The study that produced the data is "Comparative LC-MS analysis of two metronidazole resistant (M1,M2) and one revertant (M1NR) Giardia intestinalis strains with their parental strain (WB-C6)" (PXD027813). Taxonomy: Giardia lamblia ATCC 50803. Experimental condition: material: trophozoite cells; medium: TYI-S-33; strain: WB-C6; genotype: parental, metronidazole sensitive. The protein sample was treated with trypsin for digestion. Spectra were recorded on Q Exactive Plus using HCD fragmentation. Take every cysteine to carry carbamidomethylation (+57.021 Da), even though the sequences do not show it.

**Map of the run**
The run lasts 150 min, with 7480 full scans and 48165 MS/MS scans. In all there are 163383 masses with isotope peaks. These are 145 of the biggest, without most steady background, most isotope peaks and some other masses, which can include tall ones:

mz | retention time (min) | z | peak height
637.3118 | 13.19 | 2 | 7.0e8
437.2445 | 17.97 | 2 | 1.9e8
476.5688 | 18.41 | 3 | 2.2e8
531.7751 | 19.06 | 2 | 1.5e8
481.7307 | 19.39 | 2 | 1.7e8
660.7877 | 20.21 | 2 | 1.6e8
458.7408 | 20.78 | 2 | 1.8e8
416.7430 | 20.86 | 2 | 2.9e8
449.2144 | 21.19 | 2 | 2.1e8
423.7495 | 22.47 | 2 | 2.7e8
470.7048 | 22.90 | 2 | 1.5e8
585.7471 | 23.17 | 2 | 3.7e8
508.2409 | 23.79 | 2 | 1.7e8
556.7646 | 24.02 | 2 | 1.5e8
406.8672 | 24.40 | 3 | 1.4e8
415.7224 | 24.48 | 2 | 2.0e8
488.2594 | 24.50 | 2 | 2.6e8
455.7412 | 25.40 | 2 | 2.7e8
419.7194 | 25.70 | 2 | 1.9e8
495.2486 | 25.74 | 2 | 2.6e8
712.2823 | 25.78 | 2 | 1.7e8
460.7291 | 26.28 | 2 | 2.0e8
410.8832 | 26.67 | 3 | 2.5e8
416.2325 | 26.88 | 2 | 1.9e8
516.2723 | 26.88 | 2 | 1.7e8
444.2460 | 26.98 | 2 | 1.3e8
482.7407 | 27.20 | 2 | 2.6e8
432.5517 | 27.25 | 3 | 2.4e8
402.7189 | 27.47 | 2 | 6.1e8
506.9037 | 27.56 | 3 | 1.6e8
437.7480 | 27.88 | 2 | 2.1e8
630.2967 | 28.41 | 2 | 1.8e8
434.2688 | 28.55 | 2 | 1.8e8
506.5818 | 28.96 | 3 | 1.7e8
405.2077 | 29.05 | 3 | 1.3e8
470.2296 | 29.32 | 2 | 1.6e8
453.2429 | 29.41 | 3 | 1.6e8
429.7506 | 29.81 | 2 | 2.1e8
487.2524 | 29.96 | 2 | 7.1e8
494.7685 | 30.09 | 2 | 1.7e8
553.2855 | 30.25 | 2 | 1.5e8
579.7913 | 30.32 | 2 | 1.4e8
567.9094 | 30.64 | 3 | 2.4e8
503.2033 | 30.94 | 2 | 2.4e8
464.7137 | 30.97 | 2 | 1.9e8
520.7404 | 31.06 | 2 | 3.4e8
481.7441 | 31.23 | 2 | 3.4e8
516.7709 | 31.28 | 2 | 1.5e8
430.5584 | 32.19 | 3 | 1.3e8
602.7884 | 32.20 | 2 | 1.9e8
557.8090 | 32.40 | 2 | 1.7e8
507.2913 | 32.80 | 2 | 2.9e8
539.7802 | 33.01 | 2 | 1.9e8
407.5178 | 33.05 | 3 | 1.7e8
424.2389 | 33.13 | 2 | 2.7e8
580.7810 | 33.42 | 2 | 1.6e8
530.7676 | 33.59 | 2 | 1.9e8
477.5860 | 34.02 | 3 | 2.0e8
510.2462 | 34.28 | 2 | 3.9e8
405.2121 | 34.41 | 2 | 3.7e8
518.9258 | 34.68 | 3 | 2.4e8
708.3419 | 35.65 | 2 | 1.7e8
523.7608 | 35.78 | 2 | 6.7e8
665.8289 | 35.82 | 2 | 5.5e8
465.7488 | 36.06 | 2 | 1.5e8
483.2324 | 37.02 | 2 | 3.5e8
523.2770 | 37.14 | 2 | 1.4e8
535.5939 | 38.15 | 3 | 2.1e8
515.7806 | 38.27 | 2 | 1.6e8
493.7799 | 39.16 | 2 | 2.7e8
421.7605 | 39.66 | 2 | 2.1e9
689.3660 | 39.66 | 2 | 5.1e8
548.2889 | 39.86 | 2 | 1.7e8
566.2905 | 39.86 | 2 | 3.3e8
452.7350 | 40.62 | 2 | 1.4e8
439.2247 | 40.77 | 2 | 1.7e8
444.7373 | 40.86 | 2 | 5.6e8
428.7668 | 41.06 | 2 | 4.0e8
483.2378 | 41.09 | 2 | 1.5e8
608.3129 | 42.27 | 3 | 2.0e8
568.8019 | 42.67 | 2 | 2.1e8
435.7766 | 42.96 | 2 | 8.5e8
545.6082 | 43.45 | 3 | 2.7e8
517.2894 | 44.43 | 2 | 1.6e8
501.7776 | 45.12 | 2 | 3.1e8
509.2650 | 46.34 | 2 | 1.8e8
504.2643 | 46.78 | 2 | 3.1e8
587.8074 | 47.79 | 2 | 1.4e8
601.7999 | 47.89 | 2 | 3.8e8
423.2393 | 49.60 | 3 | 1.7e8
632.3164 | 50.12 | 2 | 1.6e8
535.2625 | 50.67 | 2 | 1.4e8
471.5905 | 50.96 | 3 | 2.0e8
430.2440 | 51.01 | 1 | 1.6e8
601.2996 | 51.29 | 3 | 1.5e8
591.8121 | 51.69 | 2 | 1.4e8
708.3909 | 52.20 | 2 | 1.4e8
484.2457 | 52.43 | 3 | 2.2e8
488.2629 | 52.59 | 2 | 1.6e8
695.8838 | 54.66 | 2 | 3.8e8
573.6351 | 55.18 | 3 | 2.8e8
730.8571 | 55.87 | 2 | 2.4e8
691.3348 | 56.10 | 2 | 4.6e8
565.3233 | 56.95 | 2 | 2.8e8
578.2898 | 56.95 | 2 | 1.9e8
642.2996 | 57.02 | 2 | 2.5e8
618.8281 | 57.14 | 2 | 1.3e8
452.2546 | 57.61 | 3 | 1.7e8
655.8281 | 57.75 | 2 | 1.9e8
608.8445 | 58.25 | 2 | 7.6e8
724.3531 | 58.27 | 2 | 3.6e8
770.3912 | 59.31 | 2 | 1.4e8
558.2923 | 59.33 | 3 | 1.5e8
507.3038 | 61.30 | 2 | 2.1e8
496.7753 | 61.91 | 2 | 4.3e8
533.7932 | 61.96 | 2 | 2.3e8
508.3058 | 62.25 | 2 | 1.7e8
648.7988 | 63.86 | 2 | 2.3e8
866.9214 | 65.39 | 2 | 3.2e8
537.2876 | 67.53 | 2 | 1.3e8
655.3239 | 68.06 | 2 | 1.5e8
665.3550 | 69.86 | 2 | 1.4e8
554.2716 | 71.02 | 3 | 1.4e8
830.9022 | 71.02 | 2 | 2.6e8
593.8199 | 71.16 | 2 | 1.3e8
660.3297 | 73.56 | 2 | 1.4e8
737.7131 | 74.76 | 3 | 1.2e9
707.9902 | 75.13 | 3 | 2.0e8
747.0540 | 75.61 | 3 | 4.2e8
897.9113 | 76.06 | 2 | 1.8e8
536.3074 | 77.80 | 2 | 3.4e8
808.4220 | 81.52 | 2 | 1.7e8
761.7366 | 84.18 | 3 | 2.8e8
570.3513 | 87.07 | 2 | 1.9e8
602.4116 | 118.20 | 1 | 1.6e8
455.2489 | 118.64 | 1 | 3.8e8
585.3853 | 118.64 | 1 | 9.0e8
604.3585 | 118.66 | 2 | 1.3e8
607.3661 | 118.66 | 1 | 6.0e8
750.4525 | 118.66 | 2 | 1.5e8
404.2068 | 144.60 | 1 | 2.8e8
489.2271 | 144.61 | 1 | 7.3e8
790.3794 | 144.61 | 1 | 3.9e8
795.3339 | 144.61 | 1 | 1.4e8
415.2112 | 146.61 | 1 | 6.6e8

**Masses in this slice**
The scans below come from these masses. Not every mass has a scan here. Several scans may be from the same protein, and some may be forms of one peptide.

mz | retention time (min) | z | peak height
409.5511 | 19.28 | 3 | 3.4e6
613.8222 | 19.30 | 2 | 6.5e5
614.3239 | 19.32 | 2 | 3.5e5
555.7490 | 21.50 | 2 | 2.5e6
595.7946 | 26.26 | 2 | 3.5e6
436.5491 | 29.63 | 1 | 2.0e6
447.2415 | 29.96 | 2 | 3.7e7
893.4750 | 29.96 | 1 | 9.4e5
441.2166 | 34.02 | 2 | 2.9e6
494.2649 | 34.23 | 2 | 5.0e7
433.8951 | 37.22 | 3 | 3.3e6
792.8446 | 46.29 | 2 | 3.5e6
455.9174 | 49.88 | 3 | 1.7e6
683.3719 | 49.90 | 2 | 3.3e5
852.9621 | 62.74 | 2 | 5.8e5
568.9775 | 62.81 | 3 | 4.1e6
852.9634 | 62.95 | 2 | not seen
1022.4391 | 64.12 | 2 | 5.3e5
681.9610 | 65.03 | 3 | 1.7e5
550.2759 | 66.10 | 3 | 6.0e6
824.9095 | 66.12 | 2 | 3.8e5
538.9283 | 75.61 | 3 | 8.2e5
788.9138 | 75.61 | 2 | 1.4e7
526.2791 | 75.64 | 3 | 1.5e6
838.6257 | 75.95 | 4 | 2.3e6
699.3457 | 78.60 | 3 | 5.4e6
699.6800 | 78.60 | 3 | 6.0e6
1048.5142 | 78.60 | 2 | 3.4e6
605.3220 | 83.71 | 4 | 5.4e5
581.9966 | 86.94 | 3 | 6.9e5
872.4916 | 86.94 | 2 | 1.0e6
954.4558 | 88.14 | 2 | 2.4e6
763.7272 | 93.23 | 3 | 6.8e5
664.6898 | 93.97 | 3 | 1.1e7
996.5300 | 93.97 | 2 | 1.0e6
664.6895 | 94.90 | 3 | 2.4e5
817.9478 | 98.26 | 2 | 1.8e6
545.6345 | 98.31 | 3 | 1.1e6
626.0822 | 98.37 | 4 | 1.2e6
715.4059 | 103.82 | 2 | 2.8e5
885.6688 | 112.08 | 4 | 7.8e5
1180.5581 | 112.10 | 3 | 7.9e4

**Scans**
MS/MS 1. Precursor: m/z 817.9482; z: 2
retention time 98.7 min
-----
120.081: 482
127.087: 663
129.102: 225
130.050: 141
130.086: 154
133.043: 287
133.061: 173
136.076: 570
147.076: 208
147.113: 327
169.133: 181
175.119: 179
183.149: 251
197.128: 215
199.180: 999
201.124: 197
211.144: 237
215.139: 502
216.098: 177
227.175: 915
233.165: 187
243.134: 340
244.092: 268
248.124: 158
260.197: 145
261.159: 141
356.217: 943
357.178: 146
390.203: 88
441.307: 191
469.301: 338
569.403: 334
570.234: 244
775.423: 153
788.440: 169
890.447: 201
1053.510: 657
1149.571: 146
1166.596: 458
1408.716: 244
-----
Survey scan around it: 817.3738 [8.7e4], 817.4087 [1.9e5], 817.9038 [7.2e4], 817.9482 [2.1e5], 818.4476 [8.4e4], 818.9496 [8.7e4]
Best match: LIEIIYDSAIDEIK
Confidence: 99%
Source protein: Thioredoxin reductase (GL50803_009827, E2RU27)
Peak assignments: 129.10 y1-18 | 130.09 y1-17 | 136.08 Y immonium | 147.11 y1 | 199.18 a2 | 215.14 internal IE-28 | 227.18 b2 | 243.13 internal IE | 260.20 y2 | 356.22 b3 | 441.31 a4 | 469.30 b4 | 775.42 y7 | 890.45 y8 | 1053.51 y9 | 1149.57 y10-17 | 1166.60 y10 | 1408.72 y12

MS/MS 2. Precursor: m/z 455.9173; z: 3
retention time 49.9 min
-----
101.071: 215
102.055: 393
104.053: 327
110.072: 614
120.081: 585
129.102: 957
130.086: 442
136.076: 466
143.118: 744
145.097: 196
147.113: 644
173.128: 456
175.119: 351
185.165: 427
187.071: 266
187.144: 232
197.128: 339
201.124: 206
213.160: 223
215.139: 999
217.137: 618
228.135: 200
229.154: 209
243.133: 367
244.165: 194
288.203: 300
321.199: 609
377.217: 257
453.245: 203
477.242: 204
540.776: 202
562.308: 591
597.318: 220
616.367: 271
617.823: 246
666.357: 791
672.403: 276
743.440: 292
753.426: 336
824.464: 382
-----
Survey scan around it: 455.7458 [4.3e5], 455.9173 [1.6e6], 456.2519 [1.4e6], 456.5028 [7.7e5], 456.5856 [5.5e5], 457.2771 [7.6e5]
Best match: LEGEIAHLEQVK
Confidence: 90%
Source protein: Uncharacterized protein (GL50803_008865, A8BCC7)
Peak assignments: 101.07 Q immonium | 102.06 E immonium | 110.07 H immonium | 129.10 y1-18 | 130.09 y1-17 | 147.11 y1 | 215.14 a2 | 229.15 y2-17 | 243.13 b2 | 377.22 y6(2+) | 562.31 y10(2+) | 616.37 y5 | 617.82 y11-18(2+) | 753.43 y6 | 824.46 y7

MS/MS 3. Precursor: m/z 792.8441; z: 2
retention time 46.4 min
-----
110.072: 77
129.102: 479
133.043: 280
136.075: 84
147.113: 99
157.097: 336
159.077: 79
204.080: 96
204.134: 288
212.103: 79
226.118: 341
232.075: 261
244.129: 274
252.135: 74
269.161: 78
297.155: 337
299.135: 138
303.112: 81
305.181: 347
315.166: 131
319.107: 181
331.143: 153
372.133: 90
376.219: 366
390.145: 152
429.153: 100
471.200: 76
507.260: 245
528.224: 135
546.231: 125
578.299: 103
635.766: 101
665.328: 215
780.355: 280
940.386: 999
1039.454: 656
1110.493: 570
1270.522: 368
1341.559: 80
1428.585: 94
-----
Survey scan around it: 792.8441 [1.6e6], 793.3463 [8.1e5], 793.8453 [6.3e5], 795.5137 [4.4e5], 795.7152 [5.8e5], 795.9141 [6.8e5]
Best match: GVSACAVCDSAMATGK
Confidence: 99%
Source protein: Thioredoxin reductase (GL50803_009827, E2RU27)
Peak assignments: 129.10 a2 | 133.04 C(cam) immonium | 147.11 y1 | 157.10 b2 | 159.08 internal SA | 204.08 internal AC-28 | 204.13 y2 | 226.12 b3-18 | 232.08 internal AC | 244.13 b3 | 297.16 b4-18 | 303.11 internal ACA | 305.18 y3 | 315.17 b4 | 319.11 internal SAC | 331.14 internal CAV | 376.22 y4 | 390.15 internal SACA | 507.26 y5 | 528.22 b6-18 | 546.23 b6 | 578.30 y6 | 635.77 y12(2+) | 665.33 y7 | 780.36 y8 | 940.39 y9 | 1039.45 y10 | 1110.49 y11 | 1270.52 y12 | 1341.56 y13 | 1428.59 y14

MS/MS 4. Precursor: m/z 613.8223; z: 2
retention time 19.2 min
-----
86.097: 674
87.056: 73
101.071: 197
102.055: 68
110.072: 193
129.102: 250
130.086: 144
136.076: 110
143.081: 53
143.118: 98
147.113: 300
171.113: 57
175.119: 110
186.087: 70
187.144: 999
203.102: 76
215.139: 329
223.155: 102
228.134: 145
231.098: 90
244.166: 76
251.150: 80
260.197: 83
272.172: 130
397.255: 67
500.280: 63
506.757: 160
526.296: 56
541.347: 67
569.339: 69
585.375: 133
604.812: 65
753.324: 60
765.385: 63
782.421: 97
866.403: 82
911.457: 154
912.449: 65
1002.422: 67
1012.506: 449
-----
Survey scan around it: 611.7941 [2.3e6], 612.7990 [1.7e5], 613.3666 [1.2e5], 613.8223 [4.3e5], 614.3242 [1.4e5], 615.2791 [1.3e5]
Best match: TLTEQQEHLK
Confidence: 99%
Source protein: Uncharacterized protein (GL50803_008865, A8BCC7)
Peak assignments: 86.10 L/I immonium | 101.07 Q immonium | 102.06 E immonium | 110.07 H immonium | 129.10 y1-18 | 130.09 y1-17 | 147.11 y1 | 187.14 a2 | 203.10 internal TE-28 | 215.14 b2 | 223.16 internal HL-28 | 231.10 internal TE | 251.15 internal HL | 260.20 y2 | 397.26 y3 | 506.76 y8(2+) | 526.30 y4 | 604.81 prec-18(2+) | 765.39 y6-17 | 782.42 y6 | 911.46 y7 | 1012.51 y8

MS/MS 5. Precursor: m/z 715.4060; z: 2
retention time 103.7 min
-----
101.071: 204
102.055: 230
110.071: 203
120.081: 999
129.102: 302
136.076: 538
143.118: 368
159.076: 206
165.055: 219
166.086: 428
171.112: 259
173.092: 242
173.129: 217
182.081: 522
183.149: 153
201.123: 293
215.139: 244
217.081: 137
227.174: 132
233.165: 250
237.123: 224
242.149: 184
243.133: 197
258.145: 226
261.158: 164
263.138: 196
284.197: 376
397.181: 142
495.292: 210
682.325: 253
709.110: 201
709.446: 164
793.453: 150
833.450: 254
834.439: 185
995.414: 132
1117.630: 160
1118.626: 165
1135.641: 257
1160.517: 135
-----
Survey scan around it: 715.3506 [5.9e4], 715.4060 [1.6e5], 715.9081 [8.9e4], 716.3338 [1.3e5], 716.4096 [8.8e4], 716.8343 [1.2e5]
Best match: IGIIGGGPAGLTAGIY
Confidence: 85%
Alternatives: another sequence or form (15%)
Source protein: Thioredoxin reductase (GL50803_009827, E2RU27)
Peak assignments: 136.08 Y immonium | 143.12 a2 | 171.11 b2 | 182.08 y1 | 242.15 internal AGL | 284.20 b3 | 793.45 b10 | 1117.63 b14-18 | 1118.63 b14-18 13C | 1135.64 b14

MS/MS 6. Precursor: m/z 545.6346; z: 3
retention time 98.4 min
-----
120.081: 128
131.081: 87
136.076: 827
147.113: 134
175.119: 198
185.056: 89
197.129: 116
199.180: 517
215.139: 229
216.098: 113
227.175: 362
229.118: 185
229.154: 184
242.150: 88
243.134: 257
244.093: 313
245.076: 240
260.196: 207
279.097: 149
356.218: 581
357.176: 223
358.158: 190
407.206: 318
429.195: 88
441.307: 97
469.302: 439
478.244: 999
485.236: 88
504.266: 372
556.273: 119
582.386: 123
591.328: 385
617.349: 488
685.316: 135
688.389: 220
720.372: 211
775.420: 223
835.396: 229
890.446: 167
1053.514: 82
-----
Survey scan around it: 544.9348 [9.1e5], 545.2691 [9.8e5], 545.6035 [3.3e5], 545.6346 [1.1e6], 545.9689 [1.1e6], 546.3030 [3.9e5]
Same neutral mass as scan 1, in a different charge state and at about the same time. Recurring here: that scan's b2, b3, b4, y1, y2, y7, y8 and y9.
Best match: LIEIIYDSAIDEIK
Confidence: 99%
Source protein: Thioredoxin reductase (GL50803_009827, E2RU27)
Peak assignments: 136.08 Y immonium | 147.11 y1 | 199.18 a2 | 215.14 internal IE-28 | 227.18 b2 | 229.12 internal ID | 243.13 internal IE | 245.08 internal DE | 260.20 y2 | 279.10 internal YD | 356.22 b3 | 358.16 internal IDE | 429.20 internal AIDE | 441.31 a4 | 469.30 b4 | 504.27 y4 | 582.39 b5 | 617.35 y5 | 688.39 y6 | 775.42 y7 | 890.45 y8 | 1053.51 y9

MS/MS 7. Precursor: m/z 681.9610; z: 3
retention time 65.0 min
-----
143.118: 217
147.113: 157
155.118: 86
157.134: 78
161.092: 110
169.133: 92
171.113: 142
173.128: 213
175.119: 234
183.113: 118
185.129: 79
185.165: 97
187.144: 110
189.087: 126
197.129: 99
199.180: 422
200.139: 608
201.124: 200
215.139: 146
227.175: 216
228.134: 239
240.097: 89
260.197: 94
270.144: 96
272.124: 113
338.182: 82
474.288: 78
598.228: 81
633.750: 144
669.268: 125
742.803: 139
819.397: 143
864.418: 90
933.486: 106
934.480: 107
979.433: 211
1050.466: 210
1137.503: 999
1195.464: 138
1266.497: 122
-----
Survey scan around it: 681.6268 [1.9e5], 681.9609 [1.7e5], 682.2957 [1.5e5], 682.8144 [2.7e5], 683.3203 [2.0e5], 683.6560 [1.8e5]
Best match: TSVDGVFAAGDCCDHLYR as its M+1 isotope
Confidence: 90%
Source protein: Thioredoxin reductase (GL50803_009827, E2RU27)
Peak assignments: 161.09 a2 | 175.12 y1 | 189.09 b2 | 270.14 b3-18 | 272.12 internal VDG | 338.18 y2 | 598.23 y9(2+) | 633.75 y10(2+) | 669.27 y11(2+) | 742.80 y12(2+) | 1195.46 y9 | 1266.50 y10

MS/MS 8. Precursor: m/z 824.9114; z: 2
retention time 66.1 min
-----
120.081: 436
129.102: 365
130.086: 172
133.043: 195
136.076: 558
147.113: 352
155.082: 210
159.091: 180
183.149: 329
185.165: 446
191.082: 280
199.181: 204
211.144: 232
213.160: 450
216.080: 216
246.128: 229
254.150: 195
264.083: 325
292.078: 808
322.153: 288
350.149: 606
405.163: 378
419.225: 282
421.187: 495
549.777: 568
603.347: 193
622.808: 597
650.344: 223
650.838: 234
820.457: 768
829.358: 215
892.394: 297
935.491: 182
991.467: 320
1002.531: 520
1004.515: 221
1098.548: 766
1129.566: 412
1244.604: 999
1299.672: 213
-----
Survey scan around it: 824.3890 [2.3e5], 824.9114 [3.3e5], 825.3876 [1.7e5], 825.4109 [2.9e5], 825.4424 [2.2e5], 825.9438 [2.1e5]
Best match: YWAVGHDPQTSFLK
Confidence: 90%
Source protein: Thioredoxin reductase (GL50803_009827, E2RU27)
Peak assignments: 120.08 F immonium | 129.10 y1-18 | 130.09 y1-17 | 136.08 Y immonium | 147.11 y1 | 159.09 W immonium | 322.15 a2 | 350.15 b2 | 421.19 b3 | 650.34 y12(2+) | 820.46 y7 | 829.36 b7 | 935.49 y8 | 1129.57 y10 | 1299.67 y12

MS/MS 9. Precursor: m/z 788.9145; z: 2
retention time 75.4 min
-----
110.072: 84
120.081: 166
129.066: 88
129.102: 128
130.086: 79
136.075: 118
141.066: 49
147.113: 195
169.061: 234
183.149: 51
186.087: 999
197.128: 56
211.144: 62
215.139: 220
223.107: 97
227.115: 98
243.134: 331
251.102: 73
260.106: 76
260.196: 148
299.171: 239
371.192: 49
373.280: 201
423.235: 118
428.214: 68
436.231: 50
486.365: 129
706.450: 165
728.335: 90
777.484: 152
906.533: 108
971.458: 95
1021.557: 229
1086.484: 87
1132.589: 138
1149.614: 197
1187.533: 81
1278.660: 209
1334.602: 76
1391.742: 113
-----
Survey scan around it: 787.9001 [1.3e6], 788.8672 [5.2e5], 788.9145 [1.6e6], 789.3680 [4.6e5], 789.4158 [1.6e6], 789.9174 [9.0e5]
Best match: GQLEQDEAGYILLK
Confidence: 99%
Source protein: Thioredoxin reductase (GL50803_009827, E2RU27)
Peak assignments: 129.07 internal AG | 129.10 y1-18 | 130.09 y1-17 | 136.08 Y immonium | 147.11 y1 | 169.06 b2-17 | 186.09 b2 | 215.14 internal LE-28 | 243.13 internal LE | 260.20 y2 | 299.17 b3 | 371.19 internal QLE | 373.28 y3 | 428.21 b4 | 486.37 y4 | 706.45 y6 | 777.48 y7 | 906.53 y8 | 1021.56 y9 | 1132.59 y10-17 | 1149.61 y10 | 1278.66 y11 | 1391.74 y12

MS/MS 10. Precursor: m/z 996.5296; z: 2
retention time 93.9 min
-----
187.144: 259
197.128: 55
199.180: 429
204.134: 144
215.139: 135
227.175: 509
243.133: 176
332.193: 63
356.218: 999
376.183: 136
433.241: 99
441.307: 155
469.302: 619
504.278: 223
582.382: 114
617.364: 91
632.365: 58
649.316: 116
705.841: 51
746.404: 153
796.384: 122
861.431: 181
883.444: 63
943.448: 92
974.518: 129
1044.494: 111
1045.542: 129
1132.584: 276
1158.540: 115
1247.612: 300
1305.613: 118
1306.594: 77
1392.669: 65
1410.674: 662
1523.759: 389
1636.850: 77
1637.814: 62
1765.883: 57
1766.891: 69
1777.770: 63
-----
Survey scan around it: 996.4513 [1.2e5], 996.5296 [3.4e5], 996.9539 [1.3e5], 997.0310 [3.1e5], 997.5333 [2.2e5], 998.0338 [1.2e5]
Relative to scan 6, the neutral mass is about 357.16 Da heavier. Shared peaks include that scan's b2, b3, b4 and b5. Shifted by that mass: that scan's y1 to 504.28 (y5 here), y2 to 617.36 (y6 here), y4 to 861.43 (y8 here), y5 to 974.52 (y9 here), y7 to 1132.58 (y11 here).
Best match: LIEIIYDSAIDEIKGDGK
Confidence: 99%
Source protein: Thioredoxin reductase (GL50803_009827, E2RU27)
Peak assignments: 199.18 a2 | 204.13 y2 | 215.14 internal IE-28 | 227.18 b2 | 243.13 internal IE | 356.22 b3 | 376.18 y4 | 441.31 a4 | 469.30 b4 | 504.28 y5 | 582.38 b5 | 617.36 y6 | 705.84 y13(2+) | 746.40 y7 | 861.43 y8 | 883.44 y16(2+) | 974.52 y9 | 1132.58 y11 | 1247.61 y12 | 1392.67 y13-18 | 1410.67 y13 | 1523.76 y14 | 1636.85 y15 | 1765.88 y16 | 1766.89 y16 13C

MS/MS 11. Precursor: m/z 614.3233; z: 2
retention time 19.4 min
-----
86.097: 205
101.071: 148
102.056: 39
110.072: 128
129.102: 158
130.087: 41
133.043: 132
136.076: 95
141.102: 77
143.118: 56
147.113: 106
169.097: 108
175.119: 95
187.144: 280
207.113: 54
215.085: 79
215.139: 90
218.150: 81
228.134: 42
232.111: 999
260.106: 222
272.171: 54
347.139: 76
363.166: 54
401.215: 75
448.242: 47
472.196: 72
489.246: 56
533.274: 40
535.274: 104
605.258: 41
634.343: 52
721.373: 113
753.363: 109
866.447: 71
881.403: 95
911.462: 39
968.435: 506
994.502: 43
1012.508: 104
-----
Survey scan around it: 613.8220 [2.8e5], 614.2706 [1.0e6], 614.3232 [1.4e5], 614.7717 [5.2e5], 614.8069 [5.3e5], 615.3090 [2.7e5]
Best match: TLTEQQEHLK as its M+1 isotope
Confidence: 60%
Alternatives: another sequence or form (40%)
Source protein: Uncharacterized protein (GL50803_008865, A8BCC7), if the peptide is right
Peak assignments: 86.10 L/I immonium | 101.07 Q immonium | 102.06 E immonium | 110.07 H immonium | 129.10 y1-18 | 130.09 y1-17 | 147.11 y1 | 187.14 a2 | 215.14 b2 | 911.46 y7 | 994.50 y8-18 | 1012.51 y8

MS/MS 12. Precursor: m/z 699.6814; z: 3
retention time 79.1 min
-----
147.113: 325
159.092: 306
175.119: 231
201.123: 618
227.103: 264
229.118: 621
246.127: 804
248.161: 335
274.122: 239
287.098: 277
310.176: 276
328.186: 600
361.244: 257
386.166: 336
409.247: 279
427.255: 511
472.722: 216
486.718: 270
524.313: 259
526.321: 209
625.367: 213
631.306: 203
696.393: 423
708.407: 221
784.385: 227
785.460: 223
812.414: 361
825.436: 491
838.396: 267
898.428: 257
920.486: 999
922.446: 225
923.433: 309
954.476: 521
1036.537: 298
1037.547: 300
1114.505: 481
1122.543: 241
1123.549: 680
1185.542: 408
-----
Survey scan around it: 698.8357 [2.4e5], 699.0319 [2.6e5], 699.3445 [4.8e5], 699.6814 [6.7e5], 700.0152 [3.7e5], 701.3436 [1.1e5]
Best match: EVVVVGGGDVACEEATYLTK as its M+1 isotope
Confidence: 99%
Source protein: Thioredoxin reductase (GL50803_009827, E2RU27)
Peak assignments: 147.11 y1 | 201.12 a2 | 229.12 b2 | 248.16 y2 | 287.10 internal GGGD | 310.18 b3-18 | 328.19 b3 | 361.24 y3 | 409.25 b4-18 | 427.26 b4 | 524.31 y4 | 526.32 b5 | 696.39 y6 | 812.41 b9 | 825.44 y7 | 954.48 y8 | 1114.51 y9 | 1185.54 y10

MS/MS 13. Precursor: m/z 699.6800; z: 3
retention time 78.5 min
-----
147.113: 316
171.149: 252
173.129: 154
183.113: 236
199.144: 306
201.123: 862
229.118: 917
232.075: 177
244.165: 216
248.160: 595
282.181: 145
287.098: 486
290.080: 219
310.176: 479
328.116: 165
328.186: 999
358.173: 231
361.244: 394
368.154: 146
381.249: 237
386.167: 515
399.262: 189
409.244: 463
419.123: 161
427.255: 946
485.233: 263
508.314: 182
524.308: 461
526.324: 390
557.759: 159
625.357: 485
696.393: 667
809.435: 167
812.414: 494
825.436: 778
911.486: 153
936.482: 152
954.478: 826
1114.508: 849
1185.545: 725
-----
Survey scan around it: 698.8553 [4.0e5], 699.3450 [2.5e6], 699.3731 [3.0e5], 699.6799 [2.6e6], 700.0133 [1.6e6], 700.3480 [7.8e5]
Best match: EVVVVGGGDVACEEATYLTK as its M+1 isotope
Confidence: 99%
Source protein: Thioredoxin reductase (GL50803_009827, E2RU27)
Peak assignments: 147.11 y1 | 171.15 internal VV-28 | 199.14 internal VV | 201.12 a2 | 229.12 b2 | 232.08 internal AC | 248.16 y2 | 287.10 internal GGGD | 290.08 internal CE | 310.18 b3-18 | 328.19 b3 | 361.24 y3 | 399.26 a4 | 409.24 b4-18 | 419.12 internal CEE | 427.26 b4 | 508.31 b5-18 | 524.31 y4 | 526.32 b5 | 557.76 y9(2+) | 625.36 y5 | 696.39 y6 | 812.41 b9 | 825.44 y7 | 911.49 b10 | 954.48 y8 | 1114.51 y9 | 1185.55 y10

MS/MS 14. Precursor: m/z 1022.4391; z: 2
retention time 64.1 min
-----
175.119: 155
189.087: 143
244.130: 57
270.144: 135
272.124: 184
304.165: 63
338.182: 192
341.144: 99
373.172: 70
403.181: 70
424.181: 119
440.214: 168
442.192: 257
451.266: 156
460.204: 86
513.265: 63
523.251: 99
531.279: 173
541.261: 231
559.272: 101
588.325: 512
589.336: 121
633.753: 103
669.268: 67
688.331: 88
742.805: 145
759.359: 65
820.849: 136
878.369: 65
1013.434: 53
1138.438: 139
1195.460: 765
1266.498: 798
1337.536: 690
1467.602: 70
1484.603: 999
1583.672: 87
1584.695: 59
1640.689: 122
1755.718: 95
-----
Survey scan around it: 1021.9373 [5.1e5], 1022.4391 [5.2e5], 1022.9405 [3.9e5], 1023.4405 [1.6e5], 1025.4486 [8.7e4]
Best match: TSVDGVFAAGDCCDHLYR as its M+1 isotope
Confidence: 99%
Source protein: Thioredoxin reductase (GL50803_009827, E2RU27)
Peak assignments: 175.12 y1 | 189.09 b2 | 270.14 b3-18 | 272.12 internal VDG | 304.17 internal GVF | 338.18 y2 | 403.18 b4 | 442.19 b5-18 | 451.27 y3 | 460.20 b5 | 531.28 a6 | 541.26 b6-18 | 559.27 b6 | 588.33 y4 | 633.75 y10(2+) | 669.27 y11(2+) | 688.33 b7-18 | 742.81 y12(2+) | 759.36 b8-18 | 820.85 y14(2+) | 878.37 y15(2+) | 1013.43 prec-17(2+) | 1138.44 y8 | 1195.46 y9 | 1266.50 y10 | 1337.54 y11 | 1484.60 y12 | 1583.67 y13 | 1640.69 y14 | 1755.72 y15

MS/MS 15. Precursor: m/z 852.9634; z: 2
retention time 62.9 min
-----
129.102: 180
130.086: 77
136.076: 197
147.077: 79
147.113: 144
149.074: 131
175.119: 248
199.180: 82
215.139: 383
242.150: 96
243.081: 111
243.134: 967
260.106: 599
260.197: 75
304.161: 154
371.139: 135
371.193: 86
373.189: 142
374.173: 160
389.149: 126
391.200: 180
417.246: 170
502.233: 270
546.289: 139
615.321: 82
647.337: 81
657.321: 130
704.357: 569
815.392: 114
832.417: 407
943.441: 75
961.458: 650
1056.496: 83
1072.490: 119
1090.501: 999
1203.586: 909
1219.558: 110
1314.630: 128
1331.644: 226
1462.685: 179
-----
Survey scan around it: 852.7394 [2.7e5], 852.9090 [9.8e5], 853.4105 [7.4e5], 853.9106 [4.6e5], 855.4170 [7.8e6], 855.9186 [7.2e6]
Best match: KGQLEQDEAGYILLK
Confidence: 90%
Source protein: Thioredoxin reductase (GL50803_009827, E2RU27)
Peak assignments: 129.10 y1-18 | 130.09 y1-17 | 136.08 Y immonium | 147.11 y1 | 260.20 y2 | 391.20 b7-18(2+) | 1056.50 b10 | 1219.56 b11 | 1314.63 b12-18

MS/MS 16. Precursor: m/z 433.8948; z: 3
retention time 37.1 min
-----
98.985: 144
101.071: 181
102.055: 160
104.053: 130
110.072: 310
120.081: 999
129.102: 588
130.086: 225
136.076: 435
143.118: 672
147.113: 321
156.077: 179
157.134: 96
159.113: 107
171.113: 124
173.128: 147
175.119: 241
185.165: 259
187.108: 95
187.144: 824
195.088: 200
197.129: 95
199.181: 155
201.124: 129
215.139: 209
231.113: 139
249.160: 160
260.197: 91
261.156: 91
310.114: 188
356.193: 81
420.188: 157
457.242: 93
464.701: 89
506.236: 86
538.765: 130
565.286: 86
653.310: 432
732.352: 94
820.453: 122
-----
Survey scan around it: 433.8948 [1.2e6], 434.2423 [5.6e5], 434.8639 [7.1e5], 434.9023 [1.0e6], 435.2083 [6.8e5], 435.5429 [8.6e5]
Best match: AVGHDPQTSFLK
Confidence: 80%
Alternatives: another sequence or form (20%)
Source protein: Thioredoxin reductase (GL50803_009827, E2RU27), if the peptide is right
Peak assignments: 101.07 Q immonium | 110.07 H immonium | 120.08 F immonium | 129.10 y1-18 | 130.09 y1-17 | 143.12 a2 | 147.11 y1 | 171.11 b2 | 260.20 y2 | 310.11 internal GHD | 565.29 y10(2+) | 820.45 y7

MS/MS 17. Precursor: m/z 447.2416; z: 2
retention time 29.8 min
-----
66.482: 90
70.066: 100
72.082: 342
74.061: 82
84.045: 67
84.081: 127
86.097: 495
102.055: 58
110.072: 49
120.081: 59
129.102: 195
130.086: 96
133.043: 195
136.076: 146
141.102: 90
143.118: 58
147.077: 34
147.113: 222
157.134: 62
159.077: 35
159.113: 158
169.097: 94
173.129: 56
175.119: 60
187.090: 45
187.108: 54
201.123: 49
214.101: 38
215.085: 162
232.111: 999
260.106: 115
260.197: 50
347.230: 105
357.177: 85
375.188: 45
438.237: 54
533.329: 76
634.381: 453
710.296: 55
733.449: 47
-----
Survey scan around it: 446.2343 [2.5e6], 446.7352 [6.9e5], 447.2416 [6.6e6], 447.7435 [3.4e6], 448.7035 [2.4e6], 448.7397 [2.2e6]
Best match: CVTSVSIK
Confidence: 99%
Source protein: Thioredoxin reductase (GL50803_009827, E2RU27)
Peak assignments: 72.08 V immonium | 74.06 T immonium | 84.08 K-17 immonium | 86.10 L/I immonium | 129.10 y1-18 | 130.09 y1-17 | 133.04 a1 | 147.11 y1 | 159.11 internal SV-28 | 169.10 internal SV-18 | 173.13 internal VT-28 | 187.11 internal SV | 201.12 internal VT | 232.11 a2 | 260.11 b2 | 260.20 y2 | 347.23 y3 | 375.19 internal TSVS | 438.24 prec-18(2+) | 533.33 y5 | 634.38 y6 | 733.45 y7

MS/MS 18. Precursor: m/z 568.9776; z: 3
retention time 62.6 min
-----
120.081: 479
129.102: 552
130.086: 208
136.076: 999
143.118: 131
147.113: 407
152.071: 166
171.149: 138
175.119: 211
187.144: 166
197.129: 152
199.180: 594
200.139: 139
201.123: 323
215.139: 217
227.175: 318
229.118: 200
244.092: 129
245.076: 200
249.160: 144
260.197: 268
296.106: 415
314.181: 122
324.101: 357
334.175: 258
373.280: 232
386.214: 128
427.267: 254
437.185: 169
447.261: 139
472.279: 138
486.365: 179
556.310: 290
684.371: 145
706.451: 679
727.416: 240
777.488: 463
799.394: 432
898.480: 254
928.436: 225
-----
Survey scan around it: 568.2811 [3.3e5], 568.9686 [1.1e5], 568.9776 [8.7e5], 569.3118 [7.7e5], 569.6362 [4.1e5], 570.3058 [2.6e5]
Against scan 9, this peptide measures about 128.10 Da heavier. Shared peaks include scan 9's y1, y2, y3, y4, y6 and y7. Moved by the same mass: that scan's b2 to 314.18 (b3 here), b3 to 427.27 (b4 here), b4 to 556.31 (b5 here).
Best match: KGQLEQDEAGYILLK
Confidence: 99%
Source protein: Thioredoxin reductase (GL50803_009827, E2RU27)
Peak assignments: 129.10 y1-18 | 130.09 y1-17 | 136.08 Y immonium | 147.11 y1 | 187.14 y3(2+) | 199.18 internal IL-28 | 227.18 internal IL | 244.09 internal QD | 245.08 internal DE | 260.20 y2 | 314.18 b3 | 334.18 b6-17(2+) | 373.28 y3 | 427.27 b4 | 447.26 internal GYIL | 486.37 y4 | 556.31 b5 | 684.37 b6 | 706.45 y6 | 777.49 y7 | 799.39 b7 | 928.44 b8

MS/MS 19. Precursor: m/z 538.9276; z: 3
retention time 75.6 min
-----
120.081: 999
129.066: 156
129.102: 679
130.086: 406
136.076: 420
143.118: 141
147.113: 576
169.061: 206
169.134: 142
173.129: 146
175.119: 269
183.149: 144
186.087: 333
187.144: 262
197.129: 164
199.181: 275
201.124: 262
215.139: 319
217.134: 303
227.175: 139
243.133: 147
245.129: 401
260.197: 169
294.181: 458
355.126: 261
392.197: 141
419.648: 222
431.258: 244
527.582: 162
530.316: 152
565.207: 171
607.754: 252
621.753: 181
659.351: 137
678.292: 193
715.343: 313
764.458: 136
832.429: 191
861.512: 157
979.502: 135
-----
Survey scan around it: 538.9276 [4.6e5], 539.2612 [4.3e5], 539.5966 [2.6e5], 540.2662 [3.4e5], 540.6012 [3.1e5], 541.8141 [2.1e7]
Best match: GQLEQDEAGYILLK, carrying a calcium ion in place of two protons (+37.947 Da) at an undetermined site
Confidence: 40%
Alternatives: another sequence or form (60%)
Source protein: Thioredoxin reductase (GL50803_009827, E2RU27), if the peptide is right
Peak assignments: 129.10 y1-18 | 130.09 y1-17 | 136.08 Y immonium | 147.11 y1 | 169.06 b2-17 | 186.09 b2 | 187.14 y3(2+) | 260.20 y2 | 715.34 y12(2+)

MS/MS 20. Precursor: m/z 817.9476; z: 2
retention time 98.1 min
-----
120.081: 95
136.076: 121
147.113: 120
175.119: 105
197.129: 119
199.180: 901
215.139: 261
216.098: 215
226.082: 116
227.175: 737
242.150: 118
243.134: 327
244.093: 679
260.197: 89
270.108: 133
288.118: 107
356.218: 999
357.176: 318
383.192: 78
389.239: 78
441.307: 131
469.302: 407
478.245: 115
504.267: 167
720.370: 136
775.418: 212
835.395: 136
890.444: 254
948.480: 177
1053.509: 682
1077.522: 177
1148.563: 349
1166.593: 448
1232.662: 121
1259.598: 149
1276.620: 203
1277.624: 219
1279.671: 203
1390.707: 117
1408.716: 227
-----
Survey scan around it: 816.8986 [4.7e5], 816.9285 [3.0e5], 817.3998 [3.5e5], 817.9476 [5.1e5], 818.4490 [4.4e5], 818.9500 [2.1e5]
Same precursor as scan 1. Shared peaks include scan 1's b4, y1, y2, y7, y8, y9, y10 and y12.
Best match: LIEIIYDSAIDEIK
Confidence: 99%
Source protein: Thioredoxin reductase (GL50803_009827, E2RU27)
Peak assignments: 136.08 Y immonium | 147.11 y1 | 199.18 a2 | 215.14 internal IE-28 | 227.18 b2 | 243.13 internal IE | 260.20 y2 | 356.22 b3 | 389.24 y3 | 441.31 a4 | 469.30 b4 | 504.27 y4 | 775.42 y7 | 890.44 y8 | 1053.51 y9 | 1166.59 y10 | 1279.67 y11 | 1390.71 y12-18 | 1408.72 y12

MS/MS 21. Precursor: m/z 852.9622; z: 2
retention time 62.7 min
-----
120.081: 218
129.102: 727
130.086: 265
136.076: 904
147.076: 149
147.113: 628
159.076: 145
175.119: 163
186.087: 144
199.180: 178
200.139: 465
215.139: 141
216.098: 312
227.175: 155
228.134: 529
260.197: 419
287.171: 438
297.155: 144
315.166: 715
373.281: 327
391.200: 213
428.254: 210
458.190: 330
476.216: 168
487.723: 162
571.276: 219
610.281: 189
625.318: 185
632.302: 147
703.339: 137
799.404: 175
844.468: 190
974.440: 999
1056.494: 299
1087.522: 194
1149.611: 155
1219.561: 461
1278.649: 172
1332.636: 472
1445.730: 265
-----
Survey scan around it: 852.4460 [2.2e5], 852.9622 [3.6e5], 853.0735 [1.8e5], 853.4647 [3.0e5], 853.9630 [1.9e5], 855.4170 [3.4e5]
The same neutral mass as scan 18, in a different charge state and at about the same time. The peaks in common include that scan's b7, y1, y2 and y3.
Best match: KGQLEQDEAGYILLK
Confidence: 99%
Source protein: Thioredoxin reductase (GL50803_009827, E2RU27)
Peak assignments: 129.10 y1-18 | 130.09 y1-17 | 136.08 Y immonium | 147.11 y1 | 186.09 internal GQ | 199.18 internal IL-28 | 227.18 internal IL | 260.20 y2 | 297.16 b3-17 | 373.28 y3 | 391.20 b7-18(2+) | 610.28 b11(2+) | 799.40 b7 | 1056.49 b10 | 1149.61 y10 | 1219.56 b11 | 1278.65 y11 | 1332.64 b12 | 1445.73 b13

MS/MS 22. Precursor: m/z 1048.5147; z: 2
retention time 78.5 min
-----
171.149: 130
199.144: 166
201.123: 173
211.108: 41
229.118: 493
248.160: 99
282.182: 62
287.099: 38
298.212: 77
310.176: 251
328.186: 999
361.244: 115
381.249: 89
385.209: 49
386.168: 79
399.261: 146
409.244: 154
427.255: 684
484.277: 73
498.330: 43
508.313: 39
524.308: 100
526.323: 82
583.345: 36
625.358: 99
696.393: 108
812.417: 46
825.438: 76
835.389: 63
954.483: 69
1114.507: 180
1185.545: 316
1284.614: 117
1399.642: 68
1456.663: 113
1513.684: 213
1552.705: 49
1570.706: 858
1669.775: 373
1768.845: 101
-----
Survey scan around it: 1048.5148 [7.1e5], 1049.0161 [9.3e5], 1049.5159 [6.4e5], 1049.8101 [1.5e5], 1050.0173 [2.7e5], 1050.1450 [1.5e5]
Best match: EVVVVGGGDVACEEATYLTK
Confidence: 99%
Source protein: Thioredoxin reductase (GL50803_009827, E2RU27)
Peak assignments: 171.15 internal VV-28 | 199.14 internal VV | 201.12 a2 | 211.11 b2-18 | 229.12 b2 | 248.16 y2 | 287.10 internal GGGD | 298.21 internal VVV | 310.18 b3-18 | 328.19 b3 | 361.24 y3 | 399.26 a4 | 409.24 b4-18 | 427.26 b4 | 498.33 a5 | 508.31 b5-18 | 524.31 y4 | 526.32 b5 | 583.35 b6 | 625.36 y5 | 696.39 y6 | 812.42 b9 | 825.44 y7 | 835.39 y16(2+) | 954.48 y8 | 1114.51 y9 | 1185.55 y10 | 1284.61 y11 | 1399.64 y12 | 1456.66 y13 | 1513.68 y14 | 1552.71 y15-18 | 1570.71 y15 | 1669.78 y16 | 1768.85 y17

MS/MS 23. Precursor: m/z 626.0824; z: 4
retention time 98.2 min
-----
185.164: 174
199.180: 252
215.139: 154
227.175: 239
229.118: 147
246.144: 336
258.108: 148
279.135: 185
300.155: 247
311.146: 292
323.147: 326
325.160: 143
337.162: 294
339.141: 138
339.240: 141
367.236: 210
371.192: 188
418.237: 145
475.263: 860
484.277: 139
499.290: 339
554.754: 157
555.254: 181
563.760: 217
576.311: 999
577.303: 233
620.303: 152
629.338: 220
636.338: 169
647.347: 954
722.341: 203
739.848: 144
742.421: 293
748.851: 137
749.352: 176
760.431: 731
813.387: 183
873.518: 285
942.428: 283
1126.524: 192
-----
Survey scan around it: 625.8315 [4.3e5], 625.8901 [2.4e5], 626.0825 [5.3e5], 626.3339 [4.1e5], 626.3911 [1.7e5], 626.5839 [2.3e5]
Best match: IVHGYENETTLADALIIATGATAR as its M+1 isotope
Confidence: 90%
Source protein: Thioredoxin reductase (GL50803_009827, E2RU27)
Peak assignments: 185.16 a2 | 199.18 internal LI-28 | 215.14 internal TL | 227.18 internal LI | 258.11 internal ADA | 300.16 internal LAD | 371.19 internal LADA | 418.24 y4 | 475.26 y5 | 563.76 b10-18(2+) | 576.31 y6 | 620.30 b11-18(2+) | 629.34 y7-18 | 647.35 y7 | 722.34 b13(2+) | 742.42 y8-18 | 748.85 b14-18(2+) | 749.35 b14-17(2+) | 760.43 y8 | 813.39 b7 | 873.52 y9 | 942.43 b8 | 1126.52 b10-18

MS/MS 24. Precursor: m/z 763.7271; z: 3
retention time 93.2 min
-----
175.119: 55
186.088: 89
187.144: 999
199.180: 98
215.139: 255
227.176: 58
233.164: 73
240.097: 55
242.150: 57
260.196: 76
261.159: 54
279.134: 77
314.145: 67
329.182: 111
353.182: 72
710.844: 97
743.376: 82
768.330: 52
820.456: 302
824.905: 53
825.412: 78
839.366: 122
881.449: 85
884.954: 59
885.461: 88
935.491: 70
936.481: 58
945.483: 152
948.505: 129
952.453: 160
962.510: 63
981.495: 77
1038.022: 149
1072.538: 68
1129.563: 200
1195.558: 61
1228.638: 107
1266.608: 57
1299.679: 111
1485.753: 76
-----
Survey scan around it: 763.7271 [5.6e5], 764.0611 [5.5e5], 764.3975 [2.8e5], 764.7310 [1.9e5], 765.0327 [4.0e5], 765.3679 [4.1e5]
Relative to scan 8, this peptide measures about 640.35 Da heavier. Shared peaks include that scan's y7, y8, y10 and y12.
Best match: TLNAGALYWAVGHDPQTSFLK
Confidence: 99%
Source protein: Thioredoxin reductase (GL50803_009827, E2RU27)
Peak assignments: 186.09 internal NA | 187.14 a2 | 215.14 b2 | 233.16 internal FL-28 | 242.15 internal GAL | 260.20 y2 | 261.16 internal FL | 314.15 internal NAGA | 329.18 b3 | 743.38 y13(2+) | 820.46 y7 | 824.91 y14(2+) | 825.41 y14(2+) 13C | 881.45 y15(2+) | 935.49 y8 | 936.48 y17-18(2+) | 945.48 y17(2+) | 1038.02 y19(2+) | 1072.54 y9 | 1129.56 y10 | 1228.64 y11 | 1299.68 y12 | 1485.75 y13

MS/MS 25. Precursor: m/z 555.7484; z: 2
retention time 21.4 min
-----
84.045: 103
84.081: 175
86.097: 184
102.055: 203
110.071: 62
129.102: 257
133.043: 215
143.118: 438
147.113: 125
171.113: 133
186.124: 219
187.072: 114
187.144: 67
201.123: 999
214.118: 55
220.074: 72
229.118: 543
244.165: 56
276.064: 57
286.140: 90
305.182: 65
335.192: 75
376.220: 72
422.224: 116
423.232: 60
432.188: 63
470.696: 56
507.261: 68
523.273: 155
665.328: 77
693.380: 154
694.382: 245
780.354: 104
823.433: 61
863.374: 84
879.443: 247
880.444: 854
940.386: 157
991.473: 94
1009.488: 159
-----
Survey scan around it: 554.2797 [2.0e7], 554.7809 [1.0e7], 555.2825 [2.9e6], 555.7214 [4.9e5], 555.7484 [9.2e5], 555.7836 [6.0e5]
Against scan 3, the neutral mass is about 474.19 Da lighter. Shared peaks include scan 3's y1, y3, y4, y5, y7, y8 and y9.
Best match: AVCDSAMATGK
Confidence: 99%
Source protein: Thioredoxin reductase (GL50803_009827, E2RU27)
Peak assignments: 84.08 K-17 immonium | 129.10 y1-18 | 133.04 C(cam) immonium | 143.12 a2 | 147.11 y1 | 171.11 b2 | 186.12 y2-18 | 305.18 y3 | 376.22 y4 | 470.70 y9(2+) | 507.26 y5 | 665.33 y7 | 780.35 y8 | 940.39 y9

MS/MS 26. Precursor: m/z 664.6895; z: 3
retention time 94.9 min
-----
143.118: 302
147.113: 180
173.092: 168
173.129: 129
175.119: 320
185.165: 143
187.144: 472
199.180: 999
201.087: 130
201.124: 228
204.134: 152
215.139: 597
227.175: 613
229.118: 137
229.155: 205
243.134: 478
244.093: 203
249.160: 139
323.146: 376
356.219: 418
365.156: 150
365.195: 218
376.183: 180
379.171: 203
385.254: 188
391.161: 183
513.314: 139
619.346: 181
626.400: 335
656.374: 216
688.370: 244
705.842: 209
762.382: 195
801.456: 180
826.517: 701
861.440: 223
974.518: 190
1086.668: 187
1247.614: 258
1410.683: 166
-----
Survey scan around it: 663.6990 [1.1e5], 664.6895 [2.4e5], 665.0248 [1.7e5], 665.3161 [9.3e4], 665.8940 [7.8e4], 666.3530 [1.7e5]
The same neutral mass as scan 10, in a different charge state. Recurring here: that scan's b3, y2, y4, y8, y9, y12, y13 and y13(2+).
Best match: LIEIIYDSAIDEIKGDGK
Confidence: 99%
Source protein: Thioredoxin reductase (GL50803_009827, E2RU27)
Peak assignments: 147.11 y1 | 199.18 a2 | 204.13 y2 | 227.18 b2 | 356.22 b3 | 365.20 y7-17(2+) | 376.18 y4 | 705.84 y13(2+) | 762.38 y14(2+) | 861.44 y8 | 974.52 y9 | 1247.61 y12 | 1410.68 y13

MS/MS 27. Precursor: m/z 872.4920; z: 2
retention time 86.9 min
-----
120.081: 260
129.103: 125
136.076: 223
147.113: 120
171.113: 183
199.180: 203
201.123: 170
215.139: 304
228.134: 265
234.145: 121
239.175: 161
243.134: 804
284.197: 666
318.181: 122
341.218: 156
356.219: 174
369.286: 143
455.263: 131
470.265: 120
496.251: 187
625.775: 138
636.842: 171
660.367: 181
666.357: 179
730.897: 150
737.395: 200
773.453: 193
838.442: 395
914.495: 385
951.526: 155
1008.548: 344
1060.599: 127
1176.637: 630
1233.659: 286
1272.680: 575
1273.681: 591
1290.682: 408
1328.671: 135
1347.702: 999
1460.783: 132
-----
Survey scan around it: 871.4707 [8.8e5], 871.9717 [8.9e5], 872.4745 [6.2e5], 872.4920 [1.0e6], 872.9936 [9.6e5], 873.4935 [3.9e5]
Compared with scan 5, this peptide measures about 314.17 Da heavier. Recurring here: that scan's b2 and b3. Shifted by that mass: that scan's y1 to 496.25 (y4 here).
Best match: IGIIGGGPAGLTAGIYASR
Confidence: 99%
Source protein: Thioredoxin reductase (GL50803_009827, E2RU27)
Peak assignments: 136.08 Y immonium | 171.11 b2 | 215.14 internal LT | 228.13 internal IGG | 284.20 b3 | 341.22 internal GIIG | 496.25 y4 | 636.84 y14-18(2+) | 666.36 y6 | 730.90 y16(2+) | 737.40 y7 | 838.44 y8 | 951.53 y9 | 1008.55 y10 | 1176.64 y12 | 1233.66 y13 | 1272.68 y14-18 | 1273.68 y14-18 13C | 1290.68 y14 | 1347.70 y15 | 1460.78 y16

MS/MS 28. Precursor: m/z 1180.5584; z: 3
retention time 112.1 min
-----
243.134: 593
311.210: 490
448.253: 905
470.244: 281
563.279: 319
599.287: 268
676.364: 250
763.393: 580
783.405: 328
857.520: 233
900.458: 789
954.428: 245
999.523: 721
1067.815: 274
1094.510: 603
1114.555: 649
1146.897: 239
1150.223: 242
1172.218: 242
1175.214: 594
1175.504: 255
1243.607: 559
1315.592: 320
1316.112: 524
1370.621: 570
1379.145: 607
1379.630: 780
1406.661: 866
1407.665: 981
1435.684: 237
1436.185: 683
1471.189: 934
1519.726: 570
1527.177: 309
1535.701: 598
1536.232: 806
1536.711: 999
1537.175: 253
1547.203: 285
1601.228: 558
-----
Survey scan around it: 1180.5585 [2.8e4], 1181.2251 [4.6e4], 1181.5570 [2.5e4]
Best match: GPALMEAIQNQAEHCGAELLYEDVHSIDVSSR
Confidence: 99%
Source protein: Thioredoxin reductase (GL50803_009827, E2RU27)
Peak assignments: 243.13 internal EL | 448.25 y4 | 470.24 b5 | 563.28 y5 | 599.29 b6 | 676.36 y6 | 763.39 y7 | 783.41 b8 | 900.46 y8 | 954.43 b18(2+) | 999.52 y9 | 1114.56 y10 | 1243.61 y11 | 1370.62 y24-17(2+) | 1379.15 y24(2+) | 1406.66 y12 | 1407.67 y12 13C | 1435.68 y25(2+) | 1436.19 y25(2+) 13C | 1471.19 y26(2+) | 1519.73 y13 | 1527.18 y27-17(2+) | 1535.70 y27(2+) | 1601.23 y28(2+)

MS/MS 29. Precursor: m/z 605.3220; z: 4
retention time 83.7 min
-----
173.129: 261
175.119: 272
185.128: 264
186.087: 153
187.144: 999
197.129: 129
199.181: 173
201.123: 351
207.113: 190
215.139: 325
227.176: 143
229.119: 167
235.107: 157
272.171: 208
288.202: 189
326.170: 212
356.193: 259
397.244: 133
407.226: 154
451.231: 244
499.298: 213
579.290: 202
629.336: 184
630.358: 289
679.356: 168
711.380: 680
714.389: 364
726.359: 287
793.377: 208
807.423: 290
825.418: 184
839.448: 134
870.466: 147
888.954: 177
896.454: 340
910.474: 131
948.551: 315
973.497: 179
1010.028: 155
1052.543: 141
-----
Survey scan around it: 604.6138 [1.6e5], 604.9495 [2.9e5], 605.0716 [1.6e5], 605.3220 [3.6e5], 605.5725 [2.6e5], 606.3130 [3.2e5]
Best match: TLNAGALYWAVGHDPQTSFLKK as its M+1 isotope
Confidence: 90%
Source protein: Thioredoxin reductase (GL50803_009827, E2RU27)
Peak assignments: 187.14 a2 | 197.13 b2-18 | 215.14 b2 | 356.19 internal LNAG | 629.34 y11(2+) | 714.39 y13(2+) | 726.36 b14-18(2+) | 807.42 y14(2+) | 888.95 y15(2+) | 948.55 y8

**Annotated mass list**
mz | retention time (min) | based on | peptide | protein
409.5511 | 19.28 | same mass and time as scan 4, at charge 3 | TLTEQQEHLK | Uncharacterized protein (A8BCC7)
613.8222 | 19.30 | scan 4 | TLTEQQEHLK | Uncharacterized protein (A8BCC7)
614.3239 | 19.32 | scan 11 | TLTEQQEHLK as its M+1 isotope (uncertain) | Uncharacterized protein (A8BCC7), if the peptide is right
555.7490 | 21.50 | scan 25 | AVCDSAMATGK | Thioredoxin reductase (E2RU27)
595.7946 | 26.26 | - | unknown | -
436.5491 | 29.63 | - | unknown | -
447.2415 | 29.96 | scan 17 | CVTSVSIK | Thioredoxin reductase (E2RU27)
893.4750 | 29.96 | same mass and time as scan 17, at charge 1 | CVTSVSIK | Thioredoxin reductase (E2RU27)
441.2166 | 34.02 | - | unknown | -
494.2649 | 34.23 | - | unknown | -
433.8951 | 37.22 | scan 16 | AVGHDPQTSFLK (uncertain) | Thioredoxin reductase (E2RU27), if the peptide is right
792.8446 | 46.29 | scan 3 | GVSACAVCDSAMATGK | Thioredoxin reductase (E2RU27)
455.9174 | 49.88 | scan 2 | LEGEIAHLEQVK | Uncharacterized protein (A8BCC7)
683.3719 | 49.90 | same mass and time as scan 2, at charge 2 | LEGEIAHLEQVK | Uncharacterized protein (A8BCC7)
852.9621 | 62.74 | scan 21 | KGQLEQDEAGYILLK | Thioredoxin reductase (E2RU27)
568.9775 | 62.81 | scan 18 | KGQLEQDEAGYILLK | Thioredoxin reductase (E2RU27)
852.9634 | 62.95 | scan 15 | KGQLEQDEAGYILLK | Thioredoxin reductase (E2RU27)
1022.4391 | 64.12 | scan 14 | TSVDGVFAAGDCCDHLYR as its M+1 isotope | Thioredoxin reductase (E2RU27)
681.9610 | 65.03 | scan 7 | TSVDGVFAAGDCCDHLYR as its M+1 isotope | Thioredoxin reductase (E2RU27)
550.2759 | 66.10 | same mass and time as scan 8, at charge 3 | YWAVGHDPQTSFLK | Thioredoxin reductase (E2RU27)
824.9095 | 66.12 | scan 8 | YWAVGHDPQTSFLK | Thioredoxin reductase (E2RU27)
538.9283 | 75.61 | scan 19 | GQLEQDEAGYILLK with a calcium ion in place of two protons (+37.947 Da); the site is not settled (only a guess) | Thioredoxin reductase (E2RU27), if the peptide is right
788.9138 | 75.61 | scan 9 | GQLEQDEAGYILLK | Thioredoxin reductase (E2RU27)
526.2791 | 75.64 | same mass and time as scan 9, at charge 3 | GQLEQDEAGYILLK | Thioredoxin reductase (E2RU27)
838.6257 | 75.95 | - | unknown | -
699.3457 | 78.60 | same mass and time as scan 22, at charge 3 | EVVVVGGGDVACEEATYLTK | Thioredoxin reductase (E2RU27)
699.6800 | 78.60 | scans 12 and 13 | EVVVVGGGDVACEEATYLTK as its M+1 isotope | Thioredoxin reductase (E2RU27)
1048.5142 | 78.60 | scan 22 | EVVVVGGGDVACEEATYLTK | Thioredoxin reductase (E2RU27)
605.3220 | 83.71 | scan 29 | TLNAGALYWAVGHDPQTSFLKK as its M+1 isotope | Thioredoxin reductase (E2RU27)
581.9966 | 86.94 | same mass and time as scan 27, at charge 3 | IGIIGGGPAGLTAGIYASR | Thioredoxin reductase (E2RU27)
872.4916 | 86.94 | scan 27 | IGIIGGGPAGLTAGIYASR | Thioredoxin reductase (E2RU27)
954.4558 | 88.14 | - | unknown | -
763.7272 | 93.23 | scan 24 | TLNAGALYWAVGHDPQTSFLK | Thioredoxin reductase (E2RU27)
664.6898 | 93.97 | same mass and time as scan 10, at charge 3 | LIEIIYDSAIDEIKGDGK | Thioredoxin reductase (E2RU27)
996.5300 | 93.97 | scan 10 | LIEIIYDSAIDEIKGDGK | Thioredoxin reductase (E2RU27)
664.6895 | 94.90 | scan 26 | LIEIIYDSAIDEIKGDGK | Thioredoxin reductase (E2RU27)
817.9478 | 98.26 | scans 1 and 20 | LIEIIYDSAIDEIK | Thioredoxin reductase (E2RU27)
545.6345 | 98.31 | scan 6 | LIEIIYDSAIDEIK | Thioredoxin reductase (E2RU27)
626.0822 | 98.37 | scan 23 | IVHGYENETTLADALIIATGATAR as its M+1 isotope | Thioredoxin reductase (E2RU27)
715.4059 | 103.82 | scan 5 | IGIIGGGPAGLTAGIY | Thioredoxin reductase (E2RU27)
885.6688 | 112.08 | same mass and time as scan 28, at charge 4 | GPALMEAIQNQAEHCGAELLYEDVHSIDVSSR | Thioredoxin reductase (E2RU27)
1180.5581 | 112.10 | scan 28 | GPALMEAIQNQAEHCGAELLYEDVHSIDVSSR | Thioredoxin reductase (E2RU27)

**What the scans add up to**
- Scans 1, 3, 5, 6, 7, 8, 9, 10, 12, 13, 14, 15, 17, 18, 20, 21, 22, 23, 24, 25, 26, 27, 28 and 29: 16 peptides of Thioredoxin reductase (GL50803_009827, E2RU27). These scans cover residues 9-27, 61-92, 96-119, 133-168, 197-222, 231-266 and 273-290 of its 314 residues. Scans 16 and 19 may belong here too.
- Scans 2 and 4: 2 peptides of Uncharacterized protein (GL50803_008865, A8BCC7). These scans cover residues 206-215 and 307-318 of its 404 residues. Scan 11 may belong here too.